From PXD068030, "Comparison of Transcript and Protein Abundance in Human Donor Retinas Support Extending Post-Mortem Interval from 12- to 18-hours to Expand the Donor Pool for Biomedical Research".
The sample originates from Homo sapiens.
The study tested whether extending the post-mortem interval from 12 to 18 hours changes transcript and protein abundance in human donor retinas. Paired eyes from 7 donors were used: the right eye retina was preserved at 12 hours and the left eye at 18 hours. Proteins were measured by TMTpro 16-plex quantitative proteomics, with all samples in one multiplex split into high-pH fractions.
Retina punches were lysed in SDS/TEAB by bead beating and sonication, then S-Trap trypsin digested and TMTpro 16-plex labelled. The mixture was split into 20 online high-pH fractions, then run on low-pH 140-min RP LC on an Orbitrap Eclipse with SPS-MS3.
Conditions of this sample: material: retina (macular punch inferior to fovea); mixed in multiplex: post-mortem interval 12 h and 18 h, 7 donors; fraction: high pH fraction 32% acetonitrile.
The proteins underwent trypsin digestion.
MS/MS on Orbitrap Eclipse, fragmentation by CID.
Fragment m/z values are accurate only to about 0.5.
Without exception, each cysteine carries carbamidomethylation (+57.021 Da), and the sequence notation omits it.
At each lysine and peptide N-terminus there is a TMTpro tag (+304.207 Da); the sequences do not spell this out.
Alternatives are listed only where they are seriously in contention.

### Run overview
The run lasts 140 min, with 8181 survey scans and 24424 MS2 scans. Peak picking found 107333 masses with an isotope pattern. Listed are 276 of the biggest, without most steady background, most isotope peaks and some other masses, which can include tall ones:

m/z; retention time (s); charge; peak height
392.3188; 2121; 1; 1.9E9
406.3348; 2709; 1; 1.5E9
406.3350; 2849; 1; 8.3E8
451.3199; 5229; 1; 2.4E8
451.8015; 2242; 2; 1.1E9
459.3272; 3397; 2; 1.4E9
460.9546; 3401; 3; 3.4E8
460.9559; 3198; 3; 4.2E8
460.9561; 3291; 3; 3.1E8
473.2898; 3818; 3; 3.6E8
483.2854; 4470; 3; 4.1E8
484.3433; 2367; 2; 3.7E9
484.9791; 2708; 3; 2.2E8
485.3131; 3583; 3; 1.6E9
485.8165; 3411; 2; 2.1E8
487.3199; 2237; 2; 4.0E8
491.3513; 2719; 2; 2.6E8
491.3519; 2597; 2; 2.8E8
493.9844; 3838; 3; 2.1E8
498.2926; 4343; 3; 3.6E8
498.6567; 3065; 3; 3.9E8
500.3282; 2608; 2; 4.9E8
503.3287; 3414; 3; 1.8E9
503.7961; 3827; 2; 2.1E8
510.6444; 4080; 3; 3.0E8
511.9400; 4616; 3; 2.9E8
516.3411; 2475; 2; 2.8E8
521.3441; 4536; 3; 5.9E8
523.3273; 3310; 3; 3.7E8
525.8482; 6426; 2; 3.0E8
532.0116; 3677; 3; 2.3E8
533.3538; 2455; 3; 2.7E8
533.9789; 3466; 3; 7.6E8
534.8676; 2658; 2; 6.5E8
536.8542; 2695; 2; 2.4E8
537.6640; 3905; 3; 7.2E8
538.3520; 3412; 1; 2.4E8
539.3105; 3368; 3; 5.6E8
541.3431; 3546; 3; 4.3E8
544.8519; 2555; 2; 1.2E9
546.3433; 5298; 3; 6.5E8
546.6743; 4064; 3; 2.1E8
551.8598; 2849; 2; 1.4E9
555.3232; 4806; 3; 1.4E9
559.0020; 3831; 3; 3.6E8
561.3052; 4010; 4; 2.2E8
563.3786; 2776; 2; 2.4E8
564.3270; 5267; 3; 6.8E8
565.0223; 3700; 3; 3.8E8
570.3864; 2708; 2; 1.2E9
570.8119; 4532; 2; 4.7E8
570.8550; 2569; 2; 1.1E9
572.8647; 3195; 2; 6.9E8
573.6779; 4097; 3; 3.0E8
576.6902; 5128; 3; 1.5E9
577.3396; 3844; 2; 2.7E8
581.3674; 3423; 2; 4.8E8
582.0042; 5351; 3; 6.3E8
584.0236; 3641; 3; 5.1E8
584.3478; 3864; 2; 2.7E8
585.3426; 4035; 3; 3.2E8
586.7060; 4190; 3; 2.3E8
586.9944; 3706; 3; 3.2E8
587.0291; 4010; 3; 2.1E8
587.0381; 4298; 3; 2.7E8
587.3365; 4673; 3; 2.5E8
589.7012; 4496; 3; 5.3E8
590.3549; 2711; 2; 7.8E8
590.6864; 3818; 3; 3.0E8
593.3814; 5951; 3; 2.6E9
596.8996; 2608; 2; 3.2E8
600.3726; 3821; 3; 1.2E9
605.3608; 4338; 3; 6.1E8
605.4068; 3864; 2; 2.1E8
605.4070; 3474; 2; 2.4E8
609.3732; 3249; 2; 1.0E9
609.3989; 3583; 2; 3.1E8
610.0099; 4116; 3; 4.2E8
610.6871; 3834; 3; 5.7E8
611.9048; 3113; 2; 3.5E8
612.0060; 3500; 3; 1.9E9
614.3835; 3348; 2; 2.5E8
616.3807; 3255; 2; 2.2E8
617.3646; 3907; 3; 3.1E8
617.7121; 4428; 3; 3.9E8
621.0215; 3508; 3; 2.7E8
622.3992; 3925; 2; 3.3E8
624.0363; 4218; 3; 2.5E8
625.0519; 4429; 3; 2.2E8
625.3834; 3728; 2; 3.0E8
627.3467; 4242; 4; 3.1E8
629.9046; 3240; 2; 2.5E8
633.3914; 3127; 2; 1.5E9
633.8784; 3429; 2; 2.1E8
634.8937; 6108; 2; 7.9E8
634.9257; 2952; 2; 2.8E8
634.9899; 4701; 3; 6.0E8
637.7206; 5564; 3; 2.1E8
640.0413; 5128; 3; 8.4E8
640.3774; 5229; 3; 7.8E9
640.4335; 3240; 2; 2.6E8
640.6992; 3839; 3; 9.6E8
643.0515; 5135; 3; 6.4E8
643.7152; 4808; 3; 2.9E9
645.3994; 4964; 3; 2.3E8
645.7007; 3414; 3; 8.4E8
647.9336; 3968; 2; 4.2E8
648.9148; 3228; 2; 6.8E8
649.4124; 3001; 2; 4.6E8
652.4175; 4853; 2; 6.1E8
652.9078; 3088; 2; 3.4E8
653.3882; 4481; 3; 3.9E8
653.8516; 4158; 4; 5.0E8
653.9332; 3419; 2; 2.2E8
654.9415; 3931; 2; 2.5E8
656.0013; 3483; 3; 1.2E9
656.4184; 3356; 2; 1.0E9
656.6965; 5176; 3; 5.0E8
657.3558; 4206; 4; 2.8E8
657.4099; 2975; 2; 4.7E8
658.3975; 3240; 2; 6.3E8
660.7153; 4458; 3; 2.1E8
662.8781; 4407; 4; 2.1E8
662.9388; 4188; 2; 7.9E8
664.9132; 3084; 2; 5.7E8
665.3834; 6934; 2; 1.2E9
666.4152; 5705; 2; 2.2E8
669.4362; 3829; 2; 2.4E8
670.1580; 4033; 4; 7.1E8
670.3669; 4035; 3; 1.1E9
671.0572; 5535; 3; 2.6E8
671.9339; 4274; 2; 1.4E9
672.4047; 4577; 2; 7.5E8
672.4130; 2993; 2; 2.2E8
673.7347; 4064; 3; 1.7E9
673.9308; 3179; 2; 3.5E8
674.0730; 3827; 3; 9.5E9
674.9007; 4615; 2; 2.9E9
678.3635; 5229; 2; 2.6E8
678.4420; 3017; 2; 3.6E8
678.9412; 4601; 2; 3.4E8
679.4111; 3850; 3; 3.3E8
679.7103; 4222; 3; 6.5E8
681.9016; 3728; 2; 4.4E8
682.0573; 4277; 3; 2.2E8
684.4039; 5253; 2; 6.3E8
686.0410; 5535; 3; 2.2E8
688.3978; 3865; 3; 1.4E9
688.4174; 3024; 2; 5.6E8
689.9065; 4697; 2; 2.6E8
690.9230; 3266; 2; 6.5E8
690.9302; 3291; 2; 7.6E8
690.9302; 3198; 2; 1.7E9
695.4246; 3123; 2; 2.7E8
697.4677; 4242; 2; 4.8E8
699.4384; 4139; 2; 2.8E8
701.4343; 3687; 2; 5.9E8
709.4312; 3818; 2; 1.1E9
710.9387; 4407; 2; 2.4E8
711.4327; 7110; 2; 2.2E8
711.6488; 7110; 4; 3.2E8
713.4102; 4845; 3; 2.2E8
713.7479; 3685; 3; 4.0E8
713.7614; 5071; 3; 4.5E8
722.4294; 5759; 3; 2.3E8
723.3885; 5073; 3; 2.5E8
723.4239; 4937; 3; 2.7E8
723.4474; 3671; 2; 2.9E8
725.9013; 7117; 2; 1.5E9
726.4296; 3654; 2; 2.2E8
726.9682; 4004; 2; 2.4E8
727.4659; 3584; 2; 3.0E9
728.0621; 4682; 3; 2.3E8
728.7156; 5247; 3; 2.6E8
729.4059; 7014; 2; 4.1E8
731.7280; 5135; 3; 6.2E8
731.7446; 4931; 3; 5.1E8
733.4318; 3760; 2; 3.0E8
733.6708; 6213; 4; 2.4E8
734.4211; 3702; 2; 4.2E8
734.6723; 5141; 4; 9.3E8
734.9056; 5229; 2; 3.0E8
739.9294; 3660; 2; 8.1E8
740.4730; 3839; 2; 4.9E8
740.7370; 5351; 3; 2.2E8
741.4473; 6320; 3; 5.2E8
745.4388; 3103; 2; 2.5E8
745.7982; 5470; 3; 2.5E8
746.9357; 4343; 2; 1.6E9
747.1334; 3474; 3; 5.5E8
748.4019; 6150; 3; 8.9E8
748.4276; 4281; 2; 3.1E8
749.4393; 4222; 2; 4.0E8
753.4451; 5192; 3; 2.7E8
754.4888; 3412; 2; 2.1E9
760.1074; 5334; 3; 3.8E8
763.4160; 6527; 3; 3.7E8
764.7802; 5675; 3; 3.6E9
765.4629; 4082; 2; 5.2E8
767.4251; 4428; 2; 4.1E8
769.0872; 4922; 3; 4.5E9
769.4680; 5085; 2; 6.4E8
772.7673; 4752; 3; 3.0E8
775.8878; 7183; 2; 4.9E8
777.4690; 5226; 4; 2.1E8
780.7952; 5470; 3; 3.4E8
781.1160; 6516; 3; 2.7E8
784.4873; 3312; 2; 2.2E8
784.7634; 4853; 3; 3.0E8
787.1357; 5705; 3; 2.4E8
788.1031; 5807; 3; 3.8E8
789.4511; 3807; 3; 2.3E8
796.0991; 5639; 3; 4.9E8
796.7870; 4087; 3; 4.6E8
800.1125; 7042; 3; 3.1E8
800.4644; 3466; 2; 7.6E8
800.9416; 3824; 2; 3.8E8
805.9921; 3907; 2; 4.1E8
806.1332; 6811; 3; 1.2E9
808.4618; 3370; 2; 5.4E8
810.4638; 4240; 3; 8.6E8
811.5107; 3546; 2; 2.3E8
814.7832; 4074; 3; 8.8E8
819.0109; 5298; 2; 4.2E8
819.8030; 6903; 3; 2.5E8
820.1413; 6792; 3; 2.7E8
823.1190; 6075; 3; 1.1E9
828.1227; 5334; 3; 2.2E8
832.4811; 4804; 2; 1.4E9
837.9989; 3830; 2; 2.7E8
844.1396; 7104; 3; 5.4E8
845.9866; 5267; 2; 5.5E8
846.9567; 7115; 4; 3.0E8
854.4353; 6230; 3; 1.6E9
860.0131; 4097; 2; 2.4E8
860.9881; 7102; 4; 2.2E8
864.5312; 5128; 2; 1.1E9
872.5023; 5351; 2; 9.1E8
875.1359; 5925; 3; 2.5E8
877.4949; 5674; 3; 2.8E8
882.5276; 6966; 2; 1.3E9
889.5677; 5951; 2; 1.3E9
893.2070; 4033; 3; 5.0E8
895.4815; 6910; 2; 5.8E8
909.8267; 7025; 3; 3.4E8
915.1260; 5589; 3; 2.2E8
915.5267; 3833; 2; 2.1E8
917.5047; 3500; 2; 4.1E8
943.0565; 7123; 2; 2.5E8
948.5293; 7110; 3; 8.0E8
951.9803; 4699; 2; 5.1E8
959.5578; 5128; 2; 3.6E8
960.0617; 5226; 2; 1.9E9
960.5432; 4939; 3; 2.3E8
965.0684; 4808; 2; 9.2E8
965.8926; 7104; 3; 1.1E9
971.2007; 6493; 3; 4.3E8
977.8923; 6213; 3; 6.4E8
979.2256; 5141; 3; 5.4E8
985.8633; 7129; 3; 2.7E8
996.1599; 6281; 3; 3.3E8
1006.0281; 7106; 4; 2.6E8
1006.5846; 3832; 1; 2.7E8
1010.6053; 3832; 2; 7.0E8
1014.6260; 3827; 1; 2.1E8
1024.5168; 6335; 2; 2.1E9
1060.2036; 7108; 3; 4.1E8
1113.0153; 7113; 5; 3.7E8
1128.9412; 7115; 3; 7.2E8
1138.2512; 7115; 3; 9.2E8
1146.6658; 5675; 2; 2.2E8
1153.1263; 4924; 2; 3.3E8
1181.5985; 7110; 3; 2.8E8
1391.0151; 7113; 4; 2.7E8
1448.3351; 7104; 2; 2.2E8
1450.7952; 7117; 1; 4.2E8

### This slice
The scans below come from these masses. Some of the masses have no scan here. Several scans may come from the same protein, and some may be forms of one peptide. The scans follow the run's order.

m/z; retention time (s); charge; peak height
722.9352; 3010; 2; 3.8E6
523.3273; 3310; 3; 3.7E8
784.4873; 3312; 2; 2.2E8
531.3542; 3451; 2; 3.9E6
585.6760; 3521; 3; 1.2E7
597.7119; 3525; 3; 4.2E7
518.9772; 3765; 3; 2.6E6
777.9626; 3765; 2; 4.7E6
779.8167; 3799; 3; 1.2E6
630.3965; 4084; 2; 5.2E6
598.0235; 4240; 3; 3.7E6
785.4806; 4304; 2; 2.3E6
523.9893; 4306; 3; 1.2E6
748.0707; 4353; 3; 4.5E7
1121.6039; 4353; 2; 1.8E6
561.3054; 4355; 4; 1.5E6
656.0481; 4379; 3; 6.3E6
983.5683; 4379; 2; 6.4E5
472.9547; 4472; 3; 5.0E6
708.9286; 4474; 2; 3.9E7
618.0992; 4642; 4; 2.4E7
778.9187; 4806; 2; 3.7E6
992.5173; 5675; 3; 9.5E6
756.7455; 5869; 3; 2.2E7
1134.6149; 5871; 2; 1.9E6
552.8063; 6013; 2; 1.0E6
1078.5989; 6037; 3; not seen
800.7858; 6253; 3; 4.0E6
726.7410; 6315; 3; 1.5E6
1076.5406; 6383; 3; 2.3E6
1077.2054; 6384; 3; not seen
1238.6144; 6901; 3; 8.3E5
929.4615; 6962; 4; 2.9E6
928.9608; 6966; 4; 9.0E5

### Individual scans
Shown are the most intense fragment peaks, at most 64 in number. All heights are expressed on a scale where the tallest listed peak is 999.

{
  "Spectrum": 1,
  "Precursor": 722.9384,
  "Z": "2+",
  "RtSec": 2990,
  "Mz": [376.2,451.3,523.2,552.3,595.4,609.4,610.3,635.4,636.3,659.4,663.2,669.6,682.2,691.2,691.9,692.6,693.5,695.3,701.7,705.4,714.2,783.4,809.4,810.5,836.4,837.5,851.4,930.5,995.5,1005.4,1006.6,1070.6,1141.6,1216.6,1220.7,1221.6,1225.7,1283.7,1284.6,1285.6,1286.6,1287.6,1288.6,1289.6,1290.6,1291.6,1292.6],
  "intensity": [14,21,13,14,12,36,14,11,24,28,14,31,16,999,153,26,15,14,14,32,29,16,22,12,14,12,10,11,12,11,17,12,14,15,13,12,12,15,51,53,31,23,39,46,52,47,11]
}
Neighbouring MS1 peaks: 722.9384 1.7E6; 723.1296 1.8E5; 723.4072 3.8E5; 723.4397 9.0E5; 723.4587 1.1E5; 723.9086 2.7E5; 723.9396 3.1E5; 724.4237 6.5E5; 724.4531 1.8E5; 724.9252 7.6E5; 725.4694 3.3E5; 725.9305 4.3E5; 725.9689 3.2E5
Explained peaks: 451.3 is y_1; 609.4 is y_3; 610.3 is y_3 M+1; 636.3 is b_3; 809.4 is y_5; 810.5 is y_5 M+1
Best hit: AM(ox)LSLGTK (probable, 85%)

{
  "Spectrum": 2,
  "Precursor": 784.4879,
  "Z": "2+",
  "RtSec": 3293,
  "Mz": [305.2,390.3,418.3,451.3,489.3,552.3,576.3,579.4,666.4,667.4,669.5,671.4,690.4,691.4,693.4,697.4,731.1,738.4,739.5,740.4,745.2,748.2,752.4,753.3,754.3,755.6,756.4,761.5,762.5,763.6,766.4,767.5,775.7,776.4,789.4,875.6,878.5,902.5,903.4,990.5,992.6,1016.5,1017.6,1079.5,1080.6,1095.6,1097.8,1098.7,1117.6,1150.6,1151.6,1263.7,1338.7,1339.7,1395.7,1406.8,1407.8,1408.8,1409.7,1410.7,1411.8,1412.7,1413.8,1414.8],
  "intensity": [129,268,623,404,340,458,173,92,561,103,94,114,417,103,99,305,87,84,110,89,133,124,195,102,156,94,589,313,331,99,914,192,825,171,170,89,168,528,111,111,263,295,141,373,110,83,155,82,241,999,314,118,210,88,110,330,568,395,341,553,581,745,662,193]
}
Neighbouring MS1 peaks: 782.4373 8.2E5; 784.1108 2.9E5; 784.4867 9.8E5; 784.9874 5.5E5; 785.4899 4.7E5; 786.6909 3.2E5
Explained peaks: 390.3 is a_1; 418.3 is b_1; 451.3 is y_1; 489.3 is b_2; 552.3 is y_2; 576.3 is b_3; 666.4 is y_3; 667.4 is y_3 M+1; 690.4 is b_4; 691.4 is b_4 M+1; 775.7 is precursor-H2O++; 789.4 is b_5; 878.5 is y_5; 902.5 is b_6; 903.4 is b_6 M+1; 992.6 is y_6; 1016.5 is b_7; 1017.6 is b_7 M+1; 1079.5 is y_7; 1080.6 is y_7 M+1; 1117.6 is b_8; 1150.6 is y_8; 1151.6 is y_8 M+1
Best hit: IASNVLNTK (confident, 99%)

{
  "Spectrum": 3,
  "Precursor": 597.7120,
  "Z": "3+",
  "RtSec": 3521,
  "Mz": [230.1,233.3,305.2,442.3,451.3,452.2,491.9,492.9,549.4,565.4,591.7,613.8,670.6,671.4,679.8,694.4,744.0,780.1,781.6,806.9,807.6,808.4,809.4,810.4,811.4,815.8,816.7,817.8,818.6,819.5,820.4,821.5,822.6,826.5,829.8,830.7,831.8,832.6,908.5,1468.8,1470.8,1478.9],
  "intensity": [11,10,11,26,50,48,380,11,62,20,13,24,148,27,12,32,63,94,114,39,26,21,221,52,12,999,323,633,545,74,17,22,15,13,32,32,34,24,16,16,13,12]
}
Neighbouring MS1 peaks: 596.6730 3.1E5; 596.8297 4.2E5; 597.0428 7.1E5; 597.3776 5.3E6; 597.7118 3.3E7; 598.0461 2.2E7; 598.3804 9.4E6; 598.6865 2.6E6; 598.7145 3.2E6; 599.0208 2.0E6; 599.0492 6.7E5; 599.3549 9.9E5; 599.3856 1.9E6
Explained peaks: 442.3 is y_2++; 451.3 is y_1; 491.9 is y_3++; 549.4 is y_4++; 565.4 is b_2; 613.8 is y_5++; 670.6 is y_6++; 694.4 is b_3; 809.4 is b_4; 810.4 is b_4 M+1; 908.5 is b_5
Best hit: FLEDVKK (confident, 99%)

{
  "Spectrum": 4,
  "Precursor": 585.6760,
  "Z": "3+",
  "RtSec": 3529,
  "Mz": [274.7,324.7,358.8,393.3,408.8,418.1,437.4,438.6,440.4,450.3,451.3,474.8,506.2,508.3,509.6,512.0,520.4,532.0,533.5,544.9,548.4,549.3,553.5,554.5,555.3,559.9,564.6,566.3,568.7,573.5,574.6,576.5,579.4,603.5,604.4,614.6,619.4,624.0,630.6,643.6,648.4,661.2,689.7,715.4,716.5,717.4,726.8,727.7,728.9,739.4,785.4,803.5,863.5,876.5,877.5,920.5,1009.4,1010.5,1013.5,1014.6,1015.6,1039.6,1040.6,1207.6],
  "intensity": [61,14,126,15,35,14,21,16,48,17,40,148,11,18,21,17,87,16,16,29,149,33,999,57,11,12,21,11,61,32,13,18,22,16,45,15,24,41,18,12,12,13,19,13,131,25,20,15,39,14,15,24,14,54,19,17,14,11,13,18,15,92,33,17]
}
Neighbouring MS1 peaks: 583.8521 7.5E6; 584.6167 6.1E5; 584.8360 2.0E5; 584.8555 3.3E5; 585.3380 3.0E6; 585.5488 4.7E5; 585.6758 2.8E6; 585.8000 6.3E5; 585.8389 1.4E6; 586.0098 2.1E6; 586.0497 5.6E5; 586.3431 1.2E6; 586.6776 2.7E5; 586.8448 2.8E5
Explained peaks: 274.7 is y_2++; 358.8 is y_4++ or b_4++; 440.4 is y_5++; 451.3 is y_1; 520.4 is y_6++ or b_6++; 548.4 is y_2; 549.3 is y_2 M+1; 604.4 is b_8++; 619.4 is y_3; 716.5 is y_4 or b_4; 876.5 is b_5; 877.5 is b_5 M+1; 1039.6 is y_6 or b_6
Best hit: QGILCYPAPK (confident, 99%)

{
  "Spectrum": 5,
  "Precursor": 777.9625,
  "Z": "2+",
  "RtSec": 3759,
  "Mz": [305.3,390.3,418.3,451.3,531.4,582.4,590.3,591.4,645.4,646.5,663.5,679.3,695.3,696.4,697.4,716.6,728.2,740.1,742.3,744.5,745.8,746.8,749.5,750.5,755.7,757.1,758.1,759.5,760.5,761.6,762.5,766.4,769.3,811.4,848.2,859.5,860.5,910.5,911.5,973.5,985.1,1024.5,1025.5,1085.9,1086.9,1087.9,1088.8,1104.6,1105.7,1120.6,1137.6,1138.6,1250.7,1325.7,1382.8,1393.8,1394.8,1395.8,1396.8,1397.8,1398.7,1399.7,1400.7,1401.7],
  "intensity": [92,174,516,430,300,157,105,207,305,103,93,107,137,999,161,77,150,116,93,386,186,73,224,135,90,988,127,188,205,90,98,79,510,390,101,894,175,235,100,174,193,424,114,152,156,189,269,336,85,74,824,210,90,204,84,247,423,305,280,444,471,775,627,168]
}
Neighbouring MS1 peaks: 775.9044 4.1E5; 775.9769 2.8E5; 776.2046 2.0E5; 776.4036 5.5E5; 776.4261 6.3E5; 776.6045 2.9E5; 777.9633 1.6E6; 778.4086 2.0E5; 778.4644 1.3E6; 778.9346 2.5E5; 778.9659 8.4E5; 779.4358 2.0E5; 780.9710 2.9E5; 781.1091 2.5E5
Explained peaks: 390.3 is a_1; 418.3 is b_1; 451.3 is y_1; 531.4 is b_2; 582.4 is y_2; 645.4 is b_3; 646.5 is b_3 M+1; 679.3 is y_3-NH3; 696.4 is y_3; 697.4 is y_3 M+1; 716.6 is a_4; 744.5 is b_4; 769.3 is precursor-H2O++; 811.4 is y_4; 859.5 is b_5; 860.5 is b_5 M+1; 910.5 is y_5; 911.5 is y_5 M+1; 973.5 is b_6; 1024.5 is y_6; 1025.5 is y_6 M+1; 1104.6 is b_7; 1105.7 is b_7 M+1; 1120.6 is y_7-NH3; 1137.6 is y_7; 1138.6 is y_7 M+1
Best hit: ILNVDNMK (confident, 99%)

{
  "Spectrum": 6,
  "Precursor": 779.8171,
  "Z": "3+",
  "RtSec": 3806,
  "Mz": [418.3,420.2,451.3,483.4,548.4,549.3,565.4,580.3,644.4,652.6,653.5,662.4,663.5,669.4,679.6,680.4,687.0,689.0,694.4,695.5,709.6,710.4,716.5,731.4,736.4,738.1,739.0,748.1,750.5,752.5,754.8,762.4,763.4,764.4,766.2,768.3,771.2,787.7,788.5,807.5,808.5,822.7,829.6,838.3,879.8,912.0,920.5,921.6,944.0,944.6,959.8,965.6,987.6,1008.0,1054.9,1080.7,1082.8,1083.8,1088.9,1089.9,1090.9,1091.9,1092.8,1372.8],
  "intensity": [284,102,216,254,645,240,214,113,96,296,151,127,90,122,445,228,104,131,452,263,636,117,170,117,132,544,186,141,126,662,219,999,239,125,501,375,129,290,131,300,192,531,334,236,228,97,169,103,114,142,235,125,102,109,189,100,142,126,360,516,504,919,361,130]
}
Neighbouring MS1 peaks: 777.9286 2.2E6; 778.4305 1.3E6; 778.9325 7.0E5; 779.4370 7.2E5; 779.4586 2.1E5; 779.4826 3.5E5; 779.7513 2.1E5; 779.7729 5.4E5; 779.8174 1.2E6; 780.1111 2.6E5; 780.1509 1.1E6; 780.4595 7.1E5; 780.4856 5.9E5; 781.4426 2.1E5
Explained peaks: 420.2 is b_1; 451.3 is y_1; 483.4 is b_3++; 580.3 is y_2; 687.0 is y_9++; 694.4 is y_3; 695.5 is y_3 M+1; 709.6 is b_7++; 766.2 is b_8++; 807.5 is y_4; 808.5 is y_4 M+1; 822.7 is b_9++; 879.8 is b_10++; 920.5 is y_5; 921.6 is y_5 M+1; 944.0 is b_11++; 959.8 is y_11++; 965.6 is b_3; 1372.8 is y_9
Best hit: DLKPQNLLINEK (confident, 99%)

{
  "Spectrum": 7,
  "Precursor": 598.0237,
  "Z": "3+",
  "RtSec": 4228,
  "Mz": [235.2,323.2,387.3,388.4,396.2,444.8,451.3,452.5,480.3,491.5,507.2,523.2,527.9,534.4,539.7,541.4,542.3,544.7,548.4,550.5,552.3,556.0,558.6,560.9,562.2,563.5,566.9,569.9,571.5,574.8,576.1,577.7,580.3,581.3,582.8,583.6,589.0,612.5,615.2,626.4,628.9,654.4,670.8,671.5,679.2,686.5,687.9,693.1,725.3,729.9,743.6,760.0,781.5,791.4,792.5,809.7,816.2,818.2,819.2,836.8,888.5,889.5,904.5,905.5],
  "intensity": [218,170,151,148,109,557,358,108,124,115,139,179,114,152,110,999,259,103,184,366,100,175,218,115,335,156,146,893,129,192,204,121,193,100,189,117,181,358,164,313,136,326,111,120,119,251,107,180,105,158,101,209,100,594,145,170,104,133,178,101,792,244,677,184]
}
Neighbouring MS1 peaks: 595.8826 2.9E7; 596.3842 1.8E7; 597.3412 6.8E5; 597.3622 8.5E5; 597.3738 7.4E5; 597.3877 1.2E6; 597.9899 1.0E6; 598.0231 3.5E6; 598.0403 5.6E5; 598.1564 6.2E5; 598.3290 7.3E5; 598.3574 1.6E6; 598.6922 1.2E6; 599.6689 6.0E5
Explained peaks: 444.8 is y_8++; 541.4 is y_5; 542.3 is y_5 M+1; 562.2 is b_2; 569.9 is b_7++; 626.4 is b_8++; 654.4 is y_6; 760.0 is b_11++; 791.4 is y_7 or b_4; 809.7 is b_12++; 888.5 is y_8; 889.5 is y_8 M+1; 904.5 is b_5; 905.5 is b_5 M+1
Best hit: WATQLPHIPVAVR (confident, 99%)

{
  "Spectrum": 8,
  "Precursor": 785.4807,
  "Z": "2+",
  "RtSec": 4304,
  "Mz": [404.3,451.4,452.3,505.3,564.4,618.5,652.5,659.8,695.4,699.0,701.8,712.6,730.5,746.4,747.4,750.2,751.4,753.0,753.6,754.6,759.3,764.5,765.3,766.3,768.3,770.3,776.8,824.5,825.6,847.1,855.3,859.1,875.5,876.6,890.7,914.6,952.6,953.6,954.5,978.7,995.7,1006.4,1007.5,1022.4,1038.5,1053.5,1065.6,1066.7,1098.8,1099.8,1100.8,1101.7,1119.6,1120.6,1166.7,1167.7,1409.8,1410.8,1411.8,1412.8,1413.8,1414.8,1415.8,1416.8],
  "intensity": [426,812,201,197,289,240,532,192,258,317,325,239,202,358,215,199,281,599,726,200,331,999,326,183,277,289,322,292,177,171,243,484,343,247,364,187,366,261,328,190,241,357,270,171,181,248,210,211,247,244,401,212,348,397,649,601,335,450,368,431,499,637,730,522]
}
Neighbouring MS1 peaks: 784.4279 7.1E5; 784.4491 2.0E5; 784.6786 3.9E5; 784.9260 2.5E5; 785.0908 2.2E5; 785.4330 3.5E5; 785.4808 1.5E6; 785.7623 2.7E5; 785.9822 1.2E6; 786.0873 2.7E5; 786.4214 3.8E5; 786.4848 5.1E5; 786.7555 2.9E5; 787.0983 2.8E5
Explained peaks: 404.3 is b_1; 451.4 is y_1; 452.3 is y_1 M+1; 505.3 is b_2; 564.4 is y_2; 618.5 is b_3; 695.4 is y_3; 746.4 is b_4; 747.4 is b_4 M+1; 776.8 is precursor-H2O++; 824.5 is y_4; 825.6 is y_4 M+1; 875.5 is b_5; 876.6 is b_5 M+1; 952.6 is y_5; 953.6 is y_5 M+1; 1006.4 is b_6; 1007.5 is b_6 M+1; 1065.6 is y_6; 1119.6 is b_7; 1166.7 is y_7; 1167.7 is y_7 M+1
Best hit: VTLQEMLK (confident, 99%)

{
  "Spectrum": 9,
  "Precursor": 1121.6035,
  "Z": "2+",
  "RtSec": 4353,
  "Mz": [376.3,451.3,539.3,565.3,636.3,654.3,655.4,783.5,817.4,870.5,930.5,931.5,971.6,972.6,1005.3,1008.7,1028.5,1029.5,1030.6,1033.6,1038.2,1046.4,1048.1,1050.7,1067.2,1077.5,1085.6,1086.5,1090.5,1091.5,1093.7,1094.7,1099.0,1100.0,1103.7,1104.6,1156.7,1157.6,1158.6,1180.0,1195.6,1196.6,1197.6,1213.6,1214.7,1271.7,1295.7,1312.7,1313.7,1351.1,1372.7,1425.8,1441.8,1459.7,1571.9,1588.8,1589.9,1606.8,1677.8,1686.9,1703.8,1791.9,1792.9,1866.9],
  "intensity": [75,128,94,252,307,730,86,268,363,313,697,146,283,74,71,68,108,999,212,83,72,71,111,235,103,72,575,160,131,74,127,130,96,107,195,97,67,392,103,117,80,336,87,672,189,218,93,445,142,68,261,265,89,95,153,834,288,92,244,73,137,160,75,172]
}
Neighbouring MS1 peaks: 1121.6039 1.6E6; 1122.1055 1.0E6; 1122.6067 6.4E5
Explained peaks: 376.3 is b_1; 451.3 is y_1; 539.3 is b_2; 565.3 is y_2; 636.3 is y_3 or b_3-H2O; 654.3 is b_3; 655.4 is b_3 M+1; 783.5 is y_4; 817.4 is b_4; 870.5 is y_5; 930.5 is b_5; 931.5 is b_5 M+1; 971.6 is y_6; 972.6 is y_6 M+1; 1029.5 is b_6; 1030.6 is b_6 M+1; 1085.6 is y_7; 1086.5 is y_7 M+1; 1157.6 is b_7; 1158.6 is b_7 M+1; 1195.6 is y_8-H2O; 1196.6 is y_8-NH3; 1197.6 is y_8-NH3 M+1; 1213.6 is y_8; 1214.7 is y_8 M+1; 1271.7 is b_8; 1295.7 is y_9-NH3; 1312.7 is y_9; 1313.7 is y_9 M+1; 1372.7 is b_9; 1425.8 is y_10; 1459.7 is b_10; 1588.8 is y_11; 1589.9 is y_11 M+1; 1606.8 is b_11; 1677.8 is b_12; 1686.9 is y_12-NH3; 1703.8 is y_12; 1791.9 is b_13; 1792.9 is b_13 M+1; 1866.9 is y_13
Best hit: AYDYLVQNTSFANK (confident, 99%)

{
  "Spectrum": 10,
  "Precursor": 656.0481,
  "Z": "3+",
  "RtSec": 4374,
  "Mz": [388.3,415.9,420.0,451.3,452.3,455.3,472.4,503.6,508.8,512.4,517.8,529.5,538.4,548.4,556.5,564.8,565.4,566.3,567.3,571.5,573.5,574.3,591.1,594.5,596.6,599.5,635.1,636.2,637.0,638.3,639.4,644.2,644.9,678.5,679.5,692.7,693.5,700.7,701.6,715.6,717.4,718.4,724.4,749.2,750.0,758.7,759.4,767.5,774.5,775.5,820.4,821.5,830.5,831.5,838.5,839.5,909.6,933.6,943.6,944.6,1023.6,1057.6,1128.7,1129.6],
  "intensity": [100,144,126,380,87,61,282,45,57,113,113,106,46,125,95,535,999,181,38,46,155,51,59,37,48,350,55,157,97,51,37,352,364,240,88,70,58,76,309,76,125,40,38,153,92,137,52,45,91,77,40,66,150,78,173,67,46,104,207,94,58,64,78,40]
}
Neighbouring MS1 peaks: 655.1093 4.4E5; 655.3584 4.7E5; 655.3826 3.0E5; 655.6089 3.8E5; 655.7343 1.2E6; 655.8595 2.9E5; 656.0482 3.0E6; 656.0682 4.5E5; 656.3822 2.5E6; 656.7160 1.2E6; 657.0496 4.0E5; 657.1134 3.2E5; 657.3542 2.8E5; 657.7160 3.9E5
Explained peaks: 415.9 is b_5++; 420.0 is y_4++; 451.3 is y_1; 452.3 is y_1 M+1; 455.3 is y_5++; 472.4 is b_6++; 512.4 is y_6++; 529.5 is b_7++; 548.4 is y_2-NH3; 564.8 is b_8++; 565.4 is y_2; 566.3 is y_2 M+1; 644.9 is b_9++; 678.5 is y_3; 679.5 is y_3 M+1; 701.6 is b_10++; 717.4 is b_4; 718.4 is b_4 M+1; 758.7 is b_11++; 820.4 is y_4-H2O; 821.5 is y_4-NH3; 830.5 is b_5; 831.5 is b_5 M+1; 838.5 is y_4; 839.5 is y_4 M+1; 909.6 is y_5; 943.6 is b_6; 944.6 is b_6 M+1; 1023.6 is y_6; 1057.6 is b_7; 1128.7 is b_8; 1129.6 is b_8 M+1
Best hit: DPSLLINACLNK (confident, 99%)

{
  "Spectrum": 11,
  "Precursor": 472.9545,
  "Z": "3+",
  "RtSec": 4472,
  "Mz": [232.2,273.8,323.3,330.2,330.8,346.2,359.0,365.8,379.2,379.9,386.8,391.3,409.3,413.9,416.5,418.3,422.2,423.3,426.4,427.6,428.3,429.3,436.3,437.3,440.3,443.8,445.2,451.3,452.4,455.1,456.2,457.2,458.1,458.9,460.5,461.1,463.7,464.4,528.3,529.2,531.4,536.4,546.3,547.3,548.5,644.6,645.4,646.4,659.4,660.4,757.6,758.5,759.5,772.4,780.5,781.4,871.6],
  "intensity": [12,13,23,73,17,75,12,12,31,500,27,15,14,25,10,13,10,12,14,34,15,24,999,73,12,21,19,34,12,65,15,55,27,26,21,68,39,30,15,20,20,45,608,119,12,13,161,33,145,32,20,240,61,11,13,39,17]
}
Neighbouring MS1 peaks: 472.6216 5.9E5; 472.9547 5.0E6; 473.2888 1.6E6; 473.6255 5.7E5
Explained peaks: 330.2 is y_6++; 346.2 is y_3; 379.9 is b_4++; 386.8 is y_7++; 436.3 is b_5++; 443.8 is y_8++; 457.2 is y_4-H2O; 529.2 is y_5-NH3; 531.4 is b_2; 536.4 is b_7++; 546.3 is y_5; 547.3 is y_5 M+1; 645.4 is b_3; 646.4 is b_3 M+1; 659.4 is y_6; 660.4 is y_6 M+1; 758.5 is b_4; 759.5 is b_4 M+1
Best hit: LINLLAENGR (confident, 99%)

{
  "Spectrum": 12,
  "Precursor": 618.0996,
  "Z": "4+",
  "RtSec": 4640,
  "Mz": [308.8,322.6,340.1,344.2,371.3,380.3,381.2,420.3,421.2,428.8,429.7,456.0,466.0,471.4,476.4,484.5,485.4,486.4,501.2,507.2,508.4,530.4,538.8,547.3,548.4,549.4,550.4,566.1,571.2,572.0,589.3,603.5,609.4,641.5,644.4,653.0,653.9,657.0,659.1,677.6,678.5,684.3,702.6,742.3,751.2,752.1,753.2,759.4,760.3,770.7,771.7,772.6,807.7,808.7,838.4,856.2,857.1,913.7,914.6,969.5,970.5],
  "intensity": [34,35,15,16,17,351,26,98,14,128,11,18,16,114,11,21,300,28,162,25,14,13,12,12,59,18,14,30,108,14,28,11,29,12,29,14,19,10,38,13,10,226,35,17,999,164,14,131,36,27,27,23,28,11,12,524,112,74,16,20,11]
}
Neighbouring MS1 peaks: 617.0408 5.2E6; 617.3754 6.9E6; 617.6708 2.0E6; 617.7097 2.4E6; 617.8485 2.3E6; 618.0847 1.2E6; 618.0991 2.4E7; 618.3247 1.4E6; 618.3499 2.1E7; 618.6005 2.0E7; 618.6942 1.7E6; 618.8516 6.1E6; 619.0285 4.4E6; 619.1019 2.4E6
Explained peaks: 322.6 is b_3++; 380.3 is b_4++; 420.3 is b_1; 421.2 is b_1 M+1; 428.8 is b_5++; 485.4 is b_6++; 501.2 is y_10+++; 507.2 is b_2; 548.4 is y_2; 549.4 is y_2 M+1; 566.1 is y_7++; 571.2 is y_12+++; 644.4 is b_3; 659.1 is y_8++; 684.3 is y_15+++; 702.6 is y_9++; 751.2 is y_10++; 759.4 is b_4; 760.3 is b_4 M+1; 770.7 is b_11++; 807.7 is y_11++; 856.2 is y_12++; 969.5 is b_6; 970.5 is b_6 M+1
Best hit: DSHDPLPSWAELLRPK (confident, 99%)

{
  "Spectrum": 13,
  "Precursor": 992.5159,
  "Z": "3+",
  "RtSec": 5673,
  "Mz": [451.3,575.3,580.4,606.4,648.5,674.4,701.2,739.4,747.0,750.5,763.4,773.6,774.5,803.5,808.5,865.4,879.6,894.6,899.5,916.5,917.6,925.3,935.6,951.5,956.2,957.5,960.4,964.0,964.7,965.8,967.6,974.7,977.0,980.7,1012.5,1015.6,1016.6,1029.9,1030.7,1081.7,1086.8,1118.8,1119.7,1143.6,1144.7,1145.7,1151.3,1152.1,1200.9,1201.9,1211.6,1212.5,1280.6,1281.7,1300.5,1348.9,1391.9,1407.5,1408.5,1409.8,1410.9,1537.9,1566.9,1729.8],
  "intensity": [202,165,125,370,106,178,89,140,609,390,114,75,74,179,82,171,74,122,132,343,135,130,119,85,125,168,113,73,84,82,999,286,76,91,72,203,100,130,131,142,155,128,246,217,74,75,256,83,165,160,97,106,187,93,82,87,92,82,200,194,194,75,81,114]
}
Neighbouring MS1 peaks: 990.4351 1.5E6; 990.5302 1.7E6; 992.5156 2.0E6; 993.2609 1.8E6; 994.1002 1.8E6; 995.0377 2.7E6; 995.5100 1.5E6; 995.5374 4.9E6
Explained peaks: 575.3 is y_6; 674.4 is y_7; 739.4 is b_4; 803.5 is y_8; 899.5 is b_5; 916.5 is y_9; 917.6 is y_9 M+1; 980.7 is b_14++; 1012.5 is b_6; 1015.6 is y_10; 1016.6 is y_10 M+1; 1086.8 is b_16++; 1118.8 is y_20++; 1143.6 is y_11; 1144.7 is y_11 M+1; 1151.3 is b_17++; 1200.9 is b_18++; 1211.6 is b_8 or y_22++; 1280.6 is y_12; 1281.7 is y_12 M+1; 1391.9 is b_23-H2O++; 1409.8 is a_10; 1537.9 is y_14; 1566.9 is b_11
Best hit: TFADCIQALLEQHQVLEVGGNTAR at M+1 (confident, 98%)

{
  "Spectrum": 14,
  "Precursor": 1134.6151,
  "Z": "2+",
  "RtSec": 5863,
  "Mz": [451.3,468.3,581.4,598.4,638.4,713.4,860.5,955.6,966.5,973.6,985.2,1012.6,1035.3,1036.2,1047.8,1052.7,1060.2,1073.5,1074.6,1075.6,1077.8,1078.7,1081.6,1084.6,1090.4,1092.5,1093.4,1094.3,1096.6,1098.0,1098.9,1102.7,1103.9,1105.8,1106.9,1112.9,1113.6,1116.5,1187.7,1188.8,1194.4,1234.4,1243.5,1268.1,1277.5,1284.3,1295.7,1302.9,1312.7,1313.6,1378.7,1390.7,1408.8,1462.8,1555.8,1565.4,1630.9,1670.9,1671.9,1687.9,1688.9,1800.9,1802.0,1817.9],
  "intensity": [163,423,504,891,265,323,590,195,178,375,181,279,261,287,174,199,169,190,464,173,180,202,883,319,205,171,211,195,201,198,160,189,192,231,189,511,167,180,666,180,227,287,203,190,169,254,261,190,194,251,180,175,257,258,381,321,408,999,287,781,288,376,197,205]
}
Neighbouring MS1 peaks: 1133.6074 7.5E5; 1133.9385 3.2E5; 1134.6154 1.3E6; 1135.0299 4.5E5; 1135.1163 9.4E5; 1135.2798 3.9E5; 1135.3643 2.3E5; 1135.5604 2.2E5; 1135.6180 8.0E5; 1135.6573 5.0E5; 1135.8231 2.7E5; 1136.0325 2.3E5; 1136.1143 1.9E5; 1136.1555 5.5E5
Explained peaks: 451.3 is y_1; 468.3 is b_1; 581.4 is b_2; 598.4 is y_2; 638.4 is b_3; 713.4 is y_3; 860.5 is y_4; 955.6 is y_5-H2O; 966.5 is b_6; 973.6 is y_5; 1074.6 is y_6; 1075.6 is y_6 M+1; 1081.6 is b_7; 1187.7 is y_7; 1188.8 is y_7 M+1; 1295.7 is b_9; 1302.9 is y_8; 1390.7 is b_10-H2O; 1408.8 is b_10; 1462.8 is y_9; 1555.8 is b_11; 1630.9 is y_11; 1670.9 is b_12; 1671.9 is b_12 M+1; 1687.9 is y_12; 1688.9 is y_12 M+1; 1800.9 is y_13; 1802.0 is y_13 M+1; 1817.9 is b_13
Best hit: YLGPACDLTLFDFK (confident, 99%)

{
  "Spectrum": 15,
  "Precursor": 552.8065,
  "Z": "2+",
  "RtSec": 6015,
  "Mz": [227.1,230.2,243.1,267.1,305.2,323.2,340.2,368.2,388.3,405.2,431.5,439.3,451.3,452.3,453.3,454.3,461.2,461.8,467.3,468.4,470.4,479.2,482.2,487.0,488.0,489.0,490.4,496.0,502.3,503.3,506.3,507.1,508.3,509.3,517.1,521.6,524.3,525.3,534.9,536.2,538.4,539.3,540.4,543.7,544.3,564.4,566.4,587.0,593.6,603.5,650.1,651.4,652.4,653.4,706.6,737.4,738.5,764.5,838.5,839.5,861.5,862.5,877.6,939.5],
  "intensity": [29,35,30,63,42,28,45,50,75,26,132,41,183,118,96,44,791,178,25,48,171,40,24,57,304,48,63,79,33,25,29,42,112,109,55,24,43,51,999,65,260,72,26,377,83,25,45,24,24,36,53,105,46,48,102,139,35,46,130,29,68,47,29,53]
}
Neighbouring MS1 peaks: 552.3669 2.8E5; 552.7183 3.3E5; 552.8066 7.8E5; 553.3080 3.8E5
Explained peaks: -
Best hit: none found

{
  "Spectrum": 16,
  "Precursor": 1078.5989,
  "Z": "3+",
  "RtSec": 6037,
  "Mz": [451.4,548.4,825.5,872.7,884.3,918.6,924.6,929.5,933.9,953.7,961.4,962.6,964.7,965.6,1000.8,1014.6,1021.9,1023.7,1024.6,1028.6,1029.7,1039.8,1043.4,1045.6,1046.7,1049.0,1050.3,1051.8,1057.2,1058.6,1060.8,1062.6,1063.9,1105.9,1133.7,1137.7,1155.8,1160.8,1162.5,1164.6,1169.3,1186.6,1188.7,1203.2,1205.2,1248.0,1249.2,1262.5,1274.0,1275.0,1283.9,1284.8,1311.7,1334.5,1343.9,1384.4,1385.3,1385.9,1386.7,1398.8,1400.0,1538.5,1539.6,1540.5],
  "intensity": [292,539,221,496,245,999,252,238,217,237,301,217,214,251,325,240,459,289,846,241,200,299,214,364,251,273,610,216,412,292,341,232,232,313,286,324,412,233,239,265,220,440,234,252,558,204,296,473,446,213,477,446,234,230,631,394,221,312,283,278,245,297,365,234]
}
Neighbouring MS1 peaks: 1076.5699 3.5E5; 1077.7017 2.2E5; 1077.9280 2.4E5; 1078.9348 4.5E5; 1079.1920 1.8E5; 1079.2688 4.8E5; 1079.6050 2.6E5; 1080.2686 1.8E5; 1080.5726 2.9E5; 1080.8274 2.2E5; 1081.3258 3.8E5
Explained peaks: 451.4 is y_1; 548.4 is y_2; 825.5 is y_4; 918.6 is b_15++; 924.6 is y_5; 929.5 is b_6; 1000.8 is y_15++; 1023.7 is y_6; 1024.6 is b_17++; 1049.0 is y_16++; 1105.9 is b_18++; 1137.7 is b_8; 1155.8 is b_19++; 1186.6 is y_7; 1205.2 is b_20++; 1262.5 is b_21++; 1343.9 is b_22++; 1398.8 is y_9; 1400.0 is y_9 M+1
Best hit: LVEGILHAPDAGWGN(deam)LVYVVNYPK (probable, 85%)

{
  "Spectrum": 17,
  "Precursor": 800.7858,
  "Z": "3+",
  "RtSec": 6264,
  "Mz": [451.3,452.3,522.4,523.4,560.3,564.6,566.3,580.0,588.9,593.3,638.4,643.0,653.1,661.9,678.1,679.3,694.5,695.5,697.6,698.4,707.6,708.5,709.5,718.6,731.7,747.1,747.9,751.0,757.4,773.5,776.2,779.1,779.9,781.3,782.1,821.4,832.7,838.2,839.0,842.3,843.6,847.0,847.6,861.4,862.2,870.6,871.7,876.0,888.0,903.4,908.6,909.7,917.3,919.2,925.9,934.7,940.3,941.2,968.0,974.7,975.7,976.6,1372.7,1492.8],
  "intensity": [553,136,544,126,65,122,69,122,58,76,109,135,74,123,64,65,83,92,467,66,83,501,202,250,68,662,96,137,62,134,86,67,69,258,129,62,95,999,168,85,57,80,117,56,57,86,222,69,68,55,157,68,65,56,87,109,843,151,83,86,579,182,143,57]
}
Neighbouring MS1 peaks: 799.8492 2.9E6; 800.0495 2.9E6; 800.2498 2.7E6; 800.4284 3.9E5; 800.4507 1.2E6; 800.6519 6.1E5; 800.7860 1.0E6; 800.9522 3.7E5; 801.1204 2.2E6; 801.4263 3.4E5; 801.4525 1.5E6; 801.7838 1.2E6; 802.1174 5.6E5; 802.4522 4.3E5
Explained peaks: 451.3 is y_1; 522.4 is y_2; 661.9 is y_9++ or b_9++; 697.6 is b_10++; 708.5 is y_3; 709.5 is y_3 M+1; 718.6 is y_10++; 747.1 is b_11++; 773.5 is y_11-H2O++; 821.4 is y_4; 838.2 is b_13-H2O++; 847.0 is b_13++; 908.6 is y_5; 909.7 is y_5 M+1; 940.3 is b_14++; 975.7 is b_15++; 1492.8 is b_11
Best hit: FANVTQIEDAVSLWAK (confident, 99%)

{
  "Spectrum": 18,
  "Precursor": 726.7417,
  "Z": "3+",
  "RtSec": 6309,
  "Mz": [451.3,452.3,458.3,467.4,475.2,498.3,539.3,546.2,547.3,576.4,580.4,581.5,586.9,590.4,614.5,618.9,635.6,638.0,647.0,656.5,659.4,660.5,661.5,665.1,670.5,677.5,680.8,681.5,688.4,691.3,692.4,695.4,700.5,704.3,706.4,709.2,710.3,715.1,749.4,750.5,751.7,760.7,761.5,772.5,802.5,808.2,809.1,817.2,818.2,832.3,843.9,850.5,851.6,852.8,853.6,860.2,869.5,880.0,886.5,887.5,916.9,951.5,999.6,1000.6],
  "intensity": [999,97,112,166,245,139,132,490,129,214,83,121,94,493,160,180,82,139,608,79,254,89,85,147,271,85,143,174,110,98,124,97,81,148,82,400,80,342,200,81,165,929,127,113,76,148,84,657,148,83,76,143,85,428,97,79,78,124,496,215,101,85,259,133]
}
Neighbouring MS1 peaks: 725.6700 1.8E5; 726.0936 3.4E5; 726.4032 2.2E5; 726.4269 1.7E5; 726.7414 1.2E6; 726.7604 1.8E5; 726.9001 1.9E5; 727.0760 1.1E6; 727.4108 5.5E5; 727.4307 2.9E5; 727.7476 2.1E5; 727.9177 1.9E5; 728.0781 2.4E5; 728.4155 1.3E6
Against scan 11, this peptide measures about 761.36 Da heavier. The peaks in common include scan 11's y_5 and y_6. Shifted by that mass, divided by the ion's charge: scan 11's b_4++ to 760.7 (b_11++ here), b_5++ to 817.2 (b_12++ here).
Explained peaks: 475.2 is y_4; 539.3 is b_2; 546.2 is y_5; 547.3 is y_5 M+1; 590.4 is b_8++; 614.5 is y_11++; 647.0 is b_9++; 659.4 is y_6; 660.5 is y_6 M+1; 665.1 is y_12++; 749.4 is b_4; 750.5 is b_4 M+1; 760.7 is b_11++; 772.5 is y_7; 817.2 is b_12++; 850.5 is b_5; 851.6 is b_5 M+1; 852.8 is b_13++; 869.5 is y_8-NH3; 886.5 is y_8; 887.5 is y_8 M+1; 951.5 is b_6; 999.6 is y_9; 1000.6 is y_9 M+1
Best hit: FSPLTTN(deam)LINLLAENGR (probable, 95%)

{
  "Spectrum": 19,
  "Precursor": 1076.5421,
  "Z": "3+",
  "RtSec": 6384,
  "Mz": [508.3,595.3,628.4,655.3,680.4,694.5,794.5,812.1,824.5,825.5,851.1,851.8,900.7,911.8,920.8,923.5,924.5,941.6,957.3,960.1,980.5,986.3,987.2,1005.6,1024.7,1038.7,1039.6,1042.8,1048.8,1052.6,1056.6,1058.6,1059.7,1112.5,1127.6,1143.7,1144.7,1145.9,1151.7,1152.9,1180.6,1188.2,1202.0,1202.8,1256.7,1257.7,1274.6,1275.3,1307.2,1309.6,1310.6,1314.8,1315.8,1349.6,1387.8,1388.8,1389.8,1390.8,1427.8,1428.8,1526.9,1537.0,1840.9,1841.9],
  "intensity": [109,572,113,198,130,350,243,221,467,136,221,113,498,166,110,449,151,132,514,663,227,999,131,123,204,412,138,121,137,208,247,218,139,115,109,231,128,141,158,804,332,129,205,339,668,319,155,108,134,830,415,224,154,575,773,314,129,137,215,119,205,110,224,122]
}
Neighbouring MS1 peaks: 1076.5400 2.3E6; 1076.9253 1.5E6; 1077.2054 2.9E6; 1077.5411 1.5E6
Explained peaks: 508.3 is y_2; 680.4 is y_4; 694.5 is y_9++; 794.5 is y_11++; 812.1 is b_11-H2O++; 911.8 is y_13++; 920.8 is b_13++; 941.6 is y_6; 960.1 is y_14++; 1024.7 is y_15++; 1052.6 is b_6; 1127.6 is y_7; 1180.6 is b_7; 1274.6 is b_18++; 1309.6 is b_8; 1310.6 is b_8 M+1; 1387.8 is y_9; 1388.8 is y_9 M+1; 1840.9 is b_13; 1841.9 is b_13 M+1
Best hit: DMQEMLQEPSFSLPYWNFATGK (confident, 99%)

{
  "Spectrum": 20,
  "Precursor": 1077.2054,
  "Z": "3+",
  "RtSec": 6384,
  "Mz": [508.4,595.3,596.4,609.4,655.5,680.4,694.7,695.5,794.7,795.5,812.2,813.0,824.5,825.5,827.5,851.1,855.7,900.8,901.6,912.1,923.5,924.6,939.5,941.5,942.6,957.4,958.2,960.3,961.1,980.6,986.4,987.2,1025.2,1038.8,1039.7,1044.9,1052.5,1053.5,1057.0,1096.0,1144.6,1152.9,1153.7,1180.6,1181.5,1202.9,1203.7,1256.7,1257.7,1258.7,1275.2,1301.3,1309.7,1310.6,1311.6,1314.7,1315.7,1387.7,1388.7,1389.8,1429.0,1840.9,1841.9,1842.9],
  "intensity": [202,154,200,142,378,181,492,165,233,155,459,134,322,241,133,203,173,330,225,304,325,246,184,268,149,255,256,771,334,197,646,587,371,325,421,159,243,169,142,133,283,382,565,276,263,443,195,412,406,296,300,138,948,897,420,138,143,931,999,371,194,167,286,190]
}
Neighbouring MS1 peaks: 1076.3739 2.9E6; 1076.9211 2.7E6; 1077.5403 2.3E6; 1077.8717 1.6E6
Explained peaks: 508.4 is y_2; 609.4 is y_3; 680.4 is y_4; 794.7 is y_11++; 812.2 is b_11-H2O++; 827.5 is y_5; 912.1 is y_13++; 939.5 is b_5; 960.3 is y_14++ or b_14-H2O++; 1025.2 is y_15++; 1052.5 is b_6; 1053.5 is b_6 M+1; 1180.6 is b_7; 1275.2 is b_18++; 1309.7 is b_8; 1388.7 is y_9; 1840.9 is b_13
Best hit: DMQEMLQEPSFSLPYWN(deam)FATGK at M+1 (probable, 85%)

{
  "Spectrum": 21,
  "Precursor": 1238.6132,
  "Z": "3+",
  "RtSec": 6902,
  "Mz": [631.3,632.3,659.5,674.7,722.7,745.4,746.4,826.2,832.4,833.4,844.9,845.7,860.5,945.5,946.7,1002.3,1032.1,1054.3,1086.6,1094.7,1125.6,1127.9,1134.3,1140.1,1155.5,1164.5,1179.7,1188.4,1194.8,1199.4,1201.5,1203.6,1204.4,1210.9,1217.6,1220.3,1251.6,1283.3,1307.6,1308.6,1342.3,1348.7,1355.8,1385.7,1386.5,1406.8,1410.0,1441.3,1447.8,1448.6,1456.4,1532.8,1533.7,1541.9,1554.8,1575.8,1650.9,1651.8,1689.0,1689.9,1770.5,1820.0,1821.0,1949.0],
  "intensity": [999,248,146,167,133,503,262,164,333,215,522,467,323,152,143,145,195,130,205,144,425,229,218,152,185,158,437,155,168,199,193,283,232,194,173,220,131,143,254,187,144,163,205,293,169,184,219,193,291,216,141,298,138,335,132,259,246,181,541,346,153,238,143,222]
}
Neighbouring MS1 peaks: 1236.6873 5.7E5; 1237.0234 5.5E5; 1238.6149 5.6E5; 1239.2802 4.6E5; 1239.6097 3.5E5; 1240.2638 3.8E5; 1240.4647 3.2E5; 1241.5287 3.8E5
Explained peaks: 631.3 is y_5; 632.3 is y_5 M+1; 659.5 is b_3; 745.4 is y_6; 826.2 is y_14++; 832.4 is y_7; 833.4 is y_7 M+1; 844.9 is b_12++; 860.5 is b_5; 945.5 is y_8; 1032.1 is b_15++; 1086.6 is b_7; 1179.7 is y_10; 1194.8 is b_18-H2O++; 1203.6 is b_18++; 1217.6 is b_8; 1307.6 is y_11; 1308.6 is y_11 M+1; 1348.7 is b_9; 1406.8 is y_12; 1441.3 is b_22++; 1447.8 is b_10; 1532.8 is b_24-H2O++; 1541.9 is b_24++; 1650.9 is y_14; 1651.8 is y_14 M+1; 1689.0 is b_12; 1689.9 is b_12 M+1; 1820.0 is b_13; 1821.0 is b_13 M+1; 1949.0 is b_14
Best hit: QLLSNPEMMVQIMENPFVQSM(ox)LSNPDLMR at M+1 (confident, 99%)

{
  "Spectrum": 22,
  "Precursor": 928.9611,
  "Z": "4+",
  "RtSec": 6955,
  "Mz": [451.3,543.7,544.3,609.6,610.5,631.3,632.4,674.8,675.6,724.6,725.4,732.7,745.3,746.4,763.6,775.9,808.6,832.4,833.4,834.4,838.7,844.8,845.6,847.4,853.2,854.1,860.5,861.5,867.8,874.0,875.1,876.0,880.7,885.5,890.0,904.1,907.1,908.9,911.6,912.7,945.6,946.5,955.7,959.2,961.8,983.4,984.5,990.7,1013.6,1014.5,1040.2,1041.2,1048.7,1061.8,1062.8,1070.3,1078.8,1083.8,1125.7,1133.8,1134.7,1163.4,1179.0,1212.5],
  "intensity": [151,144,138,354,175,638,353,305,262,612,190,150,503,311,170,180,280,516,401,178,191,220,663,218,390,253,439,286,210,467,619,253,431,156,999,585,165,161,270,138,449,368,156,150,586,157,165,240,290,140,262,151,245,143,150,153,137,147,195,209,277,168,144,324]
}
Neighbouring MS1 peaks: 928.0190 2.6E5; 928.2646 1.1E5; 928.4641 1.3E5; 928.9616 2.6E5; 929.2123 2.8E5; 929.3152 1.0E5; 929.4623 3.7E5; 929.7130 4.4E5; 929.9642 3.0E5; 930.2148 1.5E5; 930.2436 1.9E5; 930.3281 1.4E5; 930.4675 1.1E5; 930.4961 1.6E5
Explained peaks: 631.3 is y_5; 745.3 is y_6; 832.4 is y_7; 860.5 is b_5; 861.5 is b_5 M+1; 875.1 is y_15++; 945.6 is y_8; 1040.2 is b_15++; 1133.8 is y_19++
Best hit: QLLSNPEMMVQIM(ox)ENPFVQSMLSNPDLMR (likely, 65%); alternatively QLLSNPEMM(ox)VQIMENPFVQSMLSNPDLMR (unlikely, 10%); alternatively QLLSNPEM(ox)MVQIMENPFVQSMLSNPDLMR (unlikely, 5%); alternatively QLLSNPEMMVQIMENPFVQSM(ox)LSNPDLMR (unlikely, 5%)
The peaks do not settle the modification site.

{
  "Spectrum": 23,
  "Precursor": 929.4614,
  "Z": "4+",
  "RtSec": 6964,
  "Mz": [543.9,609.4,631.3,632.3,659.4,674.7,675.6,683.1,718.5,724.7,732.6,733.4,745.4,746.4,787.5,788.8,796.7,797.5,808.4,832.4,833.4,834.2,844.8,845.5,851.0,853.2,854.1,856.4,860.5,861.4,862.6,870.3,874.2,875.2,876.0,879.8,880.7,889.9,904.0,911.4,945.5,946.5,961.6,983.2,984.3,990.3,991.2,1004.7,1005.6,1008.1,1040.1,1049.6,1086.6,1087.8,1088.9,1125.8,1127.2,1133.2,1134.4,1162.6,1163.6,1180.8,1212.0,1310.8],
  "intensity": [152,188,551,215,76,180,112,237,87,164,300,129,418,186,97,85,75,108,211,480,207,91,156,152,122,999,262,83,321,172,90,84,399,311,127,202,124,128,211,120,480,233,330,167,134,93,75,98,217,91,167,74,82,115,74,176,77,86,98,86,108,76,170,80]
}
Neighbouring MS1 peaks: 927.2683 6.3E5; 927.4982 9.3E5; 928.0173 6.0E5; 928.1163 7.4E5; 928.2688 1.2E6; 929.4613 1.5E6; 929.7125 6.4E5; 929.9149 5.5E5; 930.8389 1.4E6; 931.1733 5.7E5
Explained peaks: 631.3 is y_5; 632.3 is y_5 M+1; 659.4 is b_3; 732.6 is b_10++; 745.4 is y_6; 832.4 is y_7; 833.4 is y_7 M+1; 853.2 is b_12++; 860.5 is b_5; 861.4 is b_5 M+1; 945.5 is y_8; 946.5 is y_8 M+1; 983.2 is b_14++; 1040.1 is b_15++; 1086.6 is b_7; 1125.8 is y_19++; 1162.6 is b_17++; 1163.6 is y_10
Best hit: QLLSNPEMM(ox)VQIMENPFVQSMLSNPDLMR at M+2 (possible, 45%); alternatively QLLSNPEMMVQIM(ox)ENPFVQSMLSNPDLMR at M+2 (unlikely, 25%); alternatively QLLSNPEM(ox)MVQIMENPFVQSMLSNPDLMR at M+2 (unlikely, 15%); alternatively QLLSNPEMM(ox)VQIMEN(deam)PFVQSMLSNPDLMR at M+1 (unlikely, 5%)

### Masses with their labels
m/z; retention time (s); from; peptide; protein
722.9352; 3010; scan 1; AM(ox)LSLGTK; SERPINA1 (or a close relative)
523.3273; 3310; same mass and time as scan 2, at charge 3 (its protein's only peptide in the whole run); IASNVLNTK; GTF3C1 (rests on one peptide)
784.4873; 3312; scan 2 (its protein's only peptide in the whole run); IASNVLNTK; GTF3C1 (rests on one peptide)
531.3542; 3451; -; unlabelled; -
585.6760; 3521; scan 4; QGILCYPAPK; MBD1
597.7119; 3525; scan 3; FLEDVKK; SERPINA1
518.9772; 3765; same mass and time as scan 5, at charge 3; ILNVDNMK; TBC1D15
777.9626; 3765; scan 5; ILNVDNMK; TBC1D15
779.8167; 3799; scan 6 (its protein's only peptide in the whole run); DLKPQNLLINEK; CDK17 (rests on one peptide)
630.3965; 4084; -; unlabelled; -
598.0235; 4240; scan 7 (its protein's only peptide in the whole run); WATQLPHIPVAVR; BBS9 (rests on one peptide)
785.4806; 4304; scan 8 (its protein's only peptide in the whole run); VTLQEMLK; COG1 (rests on one peptide)
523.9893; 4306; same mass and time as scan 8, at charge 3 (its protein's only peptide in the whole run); VTLQEMLK; COG1 (rests on one peptide)
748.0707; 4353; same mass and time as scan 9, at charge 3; AYDYLVQNTSFANK; TPP2
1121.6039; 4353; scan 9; AYDYLVQNTSFANK; TPP2
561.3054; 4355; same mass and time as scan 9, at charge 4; AYDYLVQNTSFANK; TPP2
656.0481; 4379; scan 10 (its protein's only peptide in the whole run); DPSLLINACLNK; WDR13 (rests on one peptide)
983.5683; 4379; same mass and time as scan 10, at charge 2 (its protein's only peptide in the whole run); DPSLLINACLNK; WDR13 (rests on one peptide)
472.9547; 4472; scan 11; LINLLAENGR; ATP5PO
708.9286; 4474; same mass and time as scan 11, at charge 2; LINLLAENGR; ATP5PO
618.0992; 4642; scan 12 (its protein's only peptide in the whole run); DSHDPLPSWAELLRPK; PBXIP1 (rests on one peptide)
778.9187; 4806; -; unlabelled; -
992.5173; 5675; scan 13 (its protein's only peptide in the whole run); TFADCIQALLEQHQVLEVGGNTAR at M+1; GTF3C1 (rests on one peptide)
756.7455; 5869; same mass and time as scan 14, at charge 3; YLGPACDLTLFDFK; MBD1
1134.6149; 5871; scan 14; YLGPACDLTLFDFK; MBD1
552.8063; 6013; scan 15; unlabelled; -
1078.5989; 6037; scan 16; LVEGILHAPDAGWGN(deam)LVYVVNYPK; TARDBP
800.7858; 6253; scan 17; FANVTQIEDAVSLWAK; SF3A3
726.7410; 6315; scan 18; FSPLTTN(deam)LINLLAENGR; ATP5PO
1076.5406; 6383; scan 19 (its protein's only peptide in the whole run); DMQEMLQEPSFSLPYWNFATGK; TYRP1 (rests on one peptide)
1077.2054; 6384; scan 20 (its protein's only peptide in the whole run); DMQEMLQEPSFSLPYWN(deam)FATGK at M+1; TYRP1 (rests on one peptide)
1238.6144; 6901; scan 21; QLLSNPEMMVQIMENPFVQSM(ox)LSNPDLMR at M+1; UBQLN1
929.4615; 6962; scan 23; QLLSNPEMM(ox)VQIMENPFVQSMLSNPDLMR at M+2 (modification uncertain); UBQLN1
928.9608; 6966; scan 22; QLLSNPEMMVQIM(ox)ENPFVQSMLSNPDLMR (site uncertain); UBQLN1

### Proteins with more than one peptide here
- Scans 1 and 3: 2 peptides of Alpha-1-antitrypsin (SERPINA1, P01009). These scans cover residues 86-93 and 154-160 of its 418 residues. 1 of the peptides could also come from a close relative.
- Scans 2 and 13: 2 peptides of General transcription factor 3C polypeptide 1 (GTF3C1, Q12789). These scans cover residues 1278-1286 and 1779-1802 of its 2109 residues.
- Scans 4 and 14: 2 peptides of Methyl-CpG-binding domain protein 1 (MBD1, Q9UIS9). These scans cover residues 52-75 of its 605 residues.
- Scans 11 and 18: 2 peptides of ATP synthase peripheral stalk subunit OSCP, mitochondrial (ATP5PO, P48047). These scans cover residues 101-117 of its 213 residues.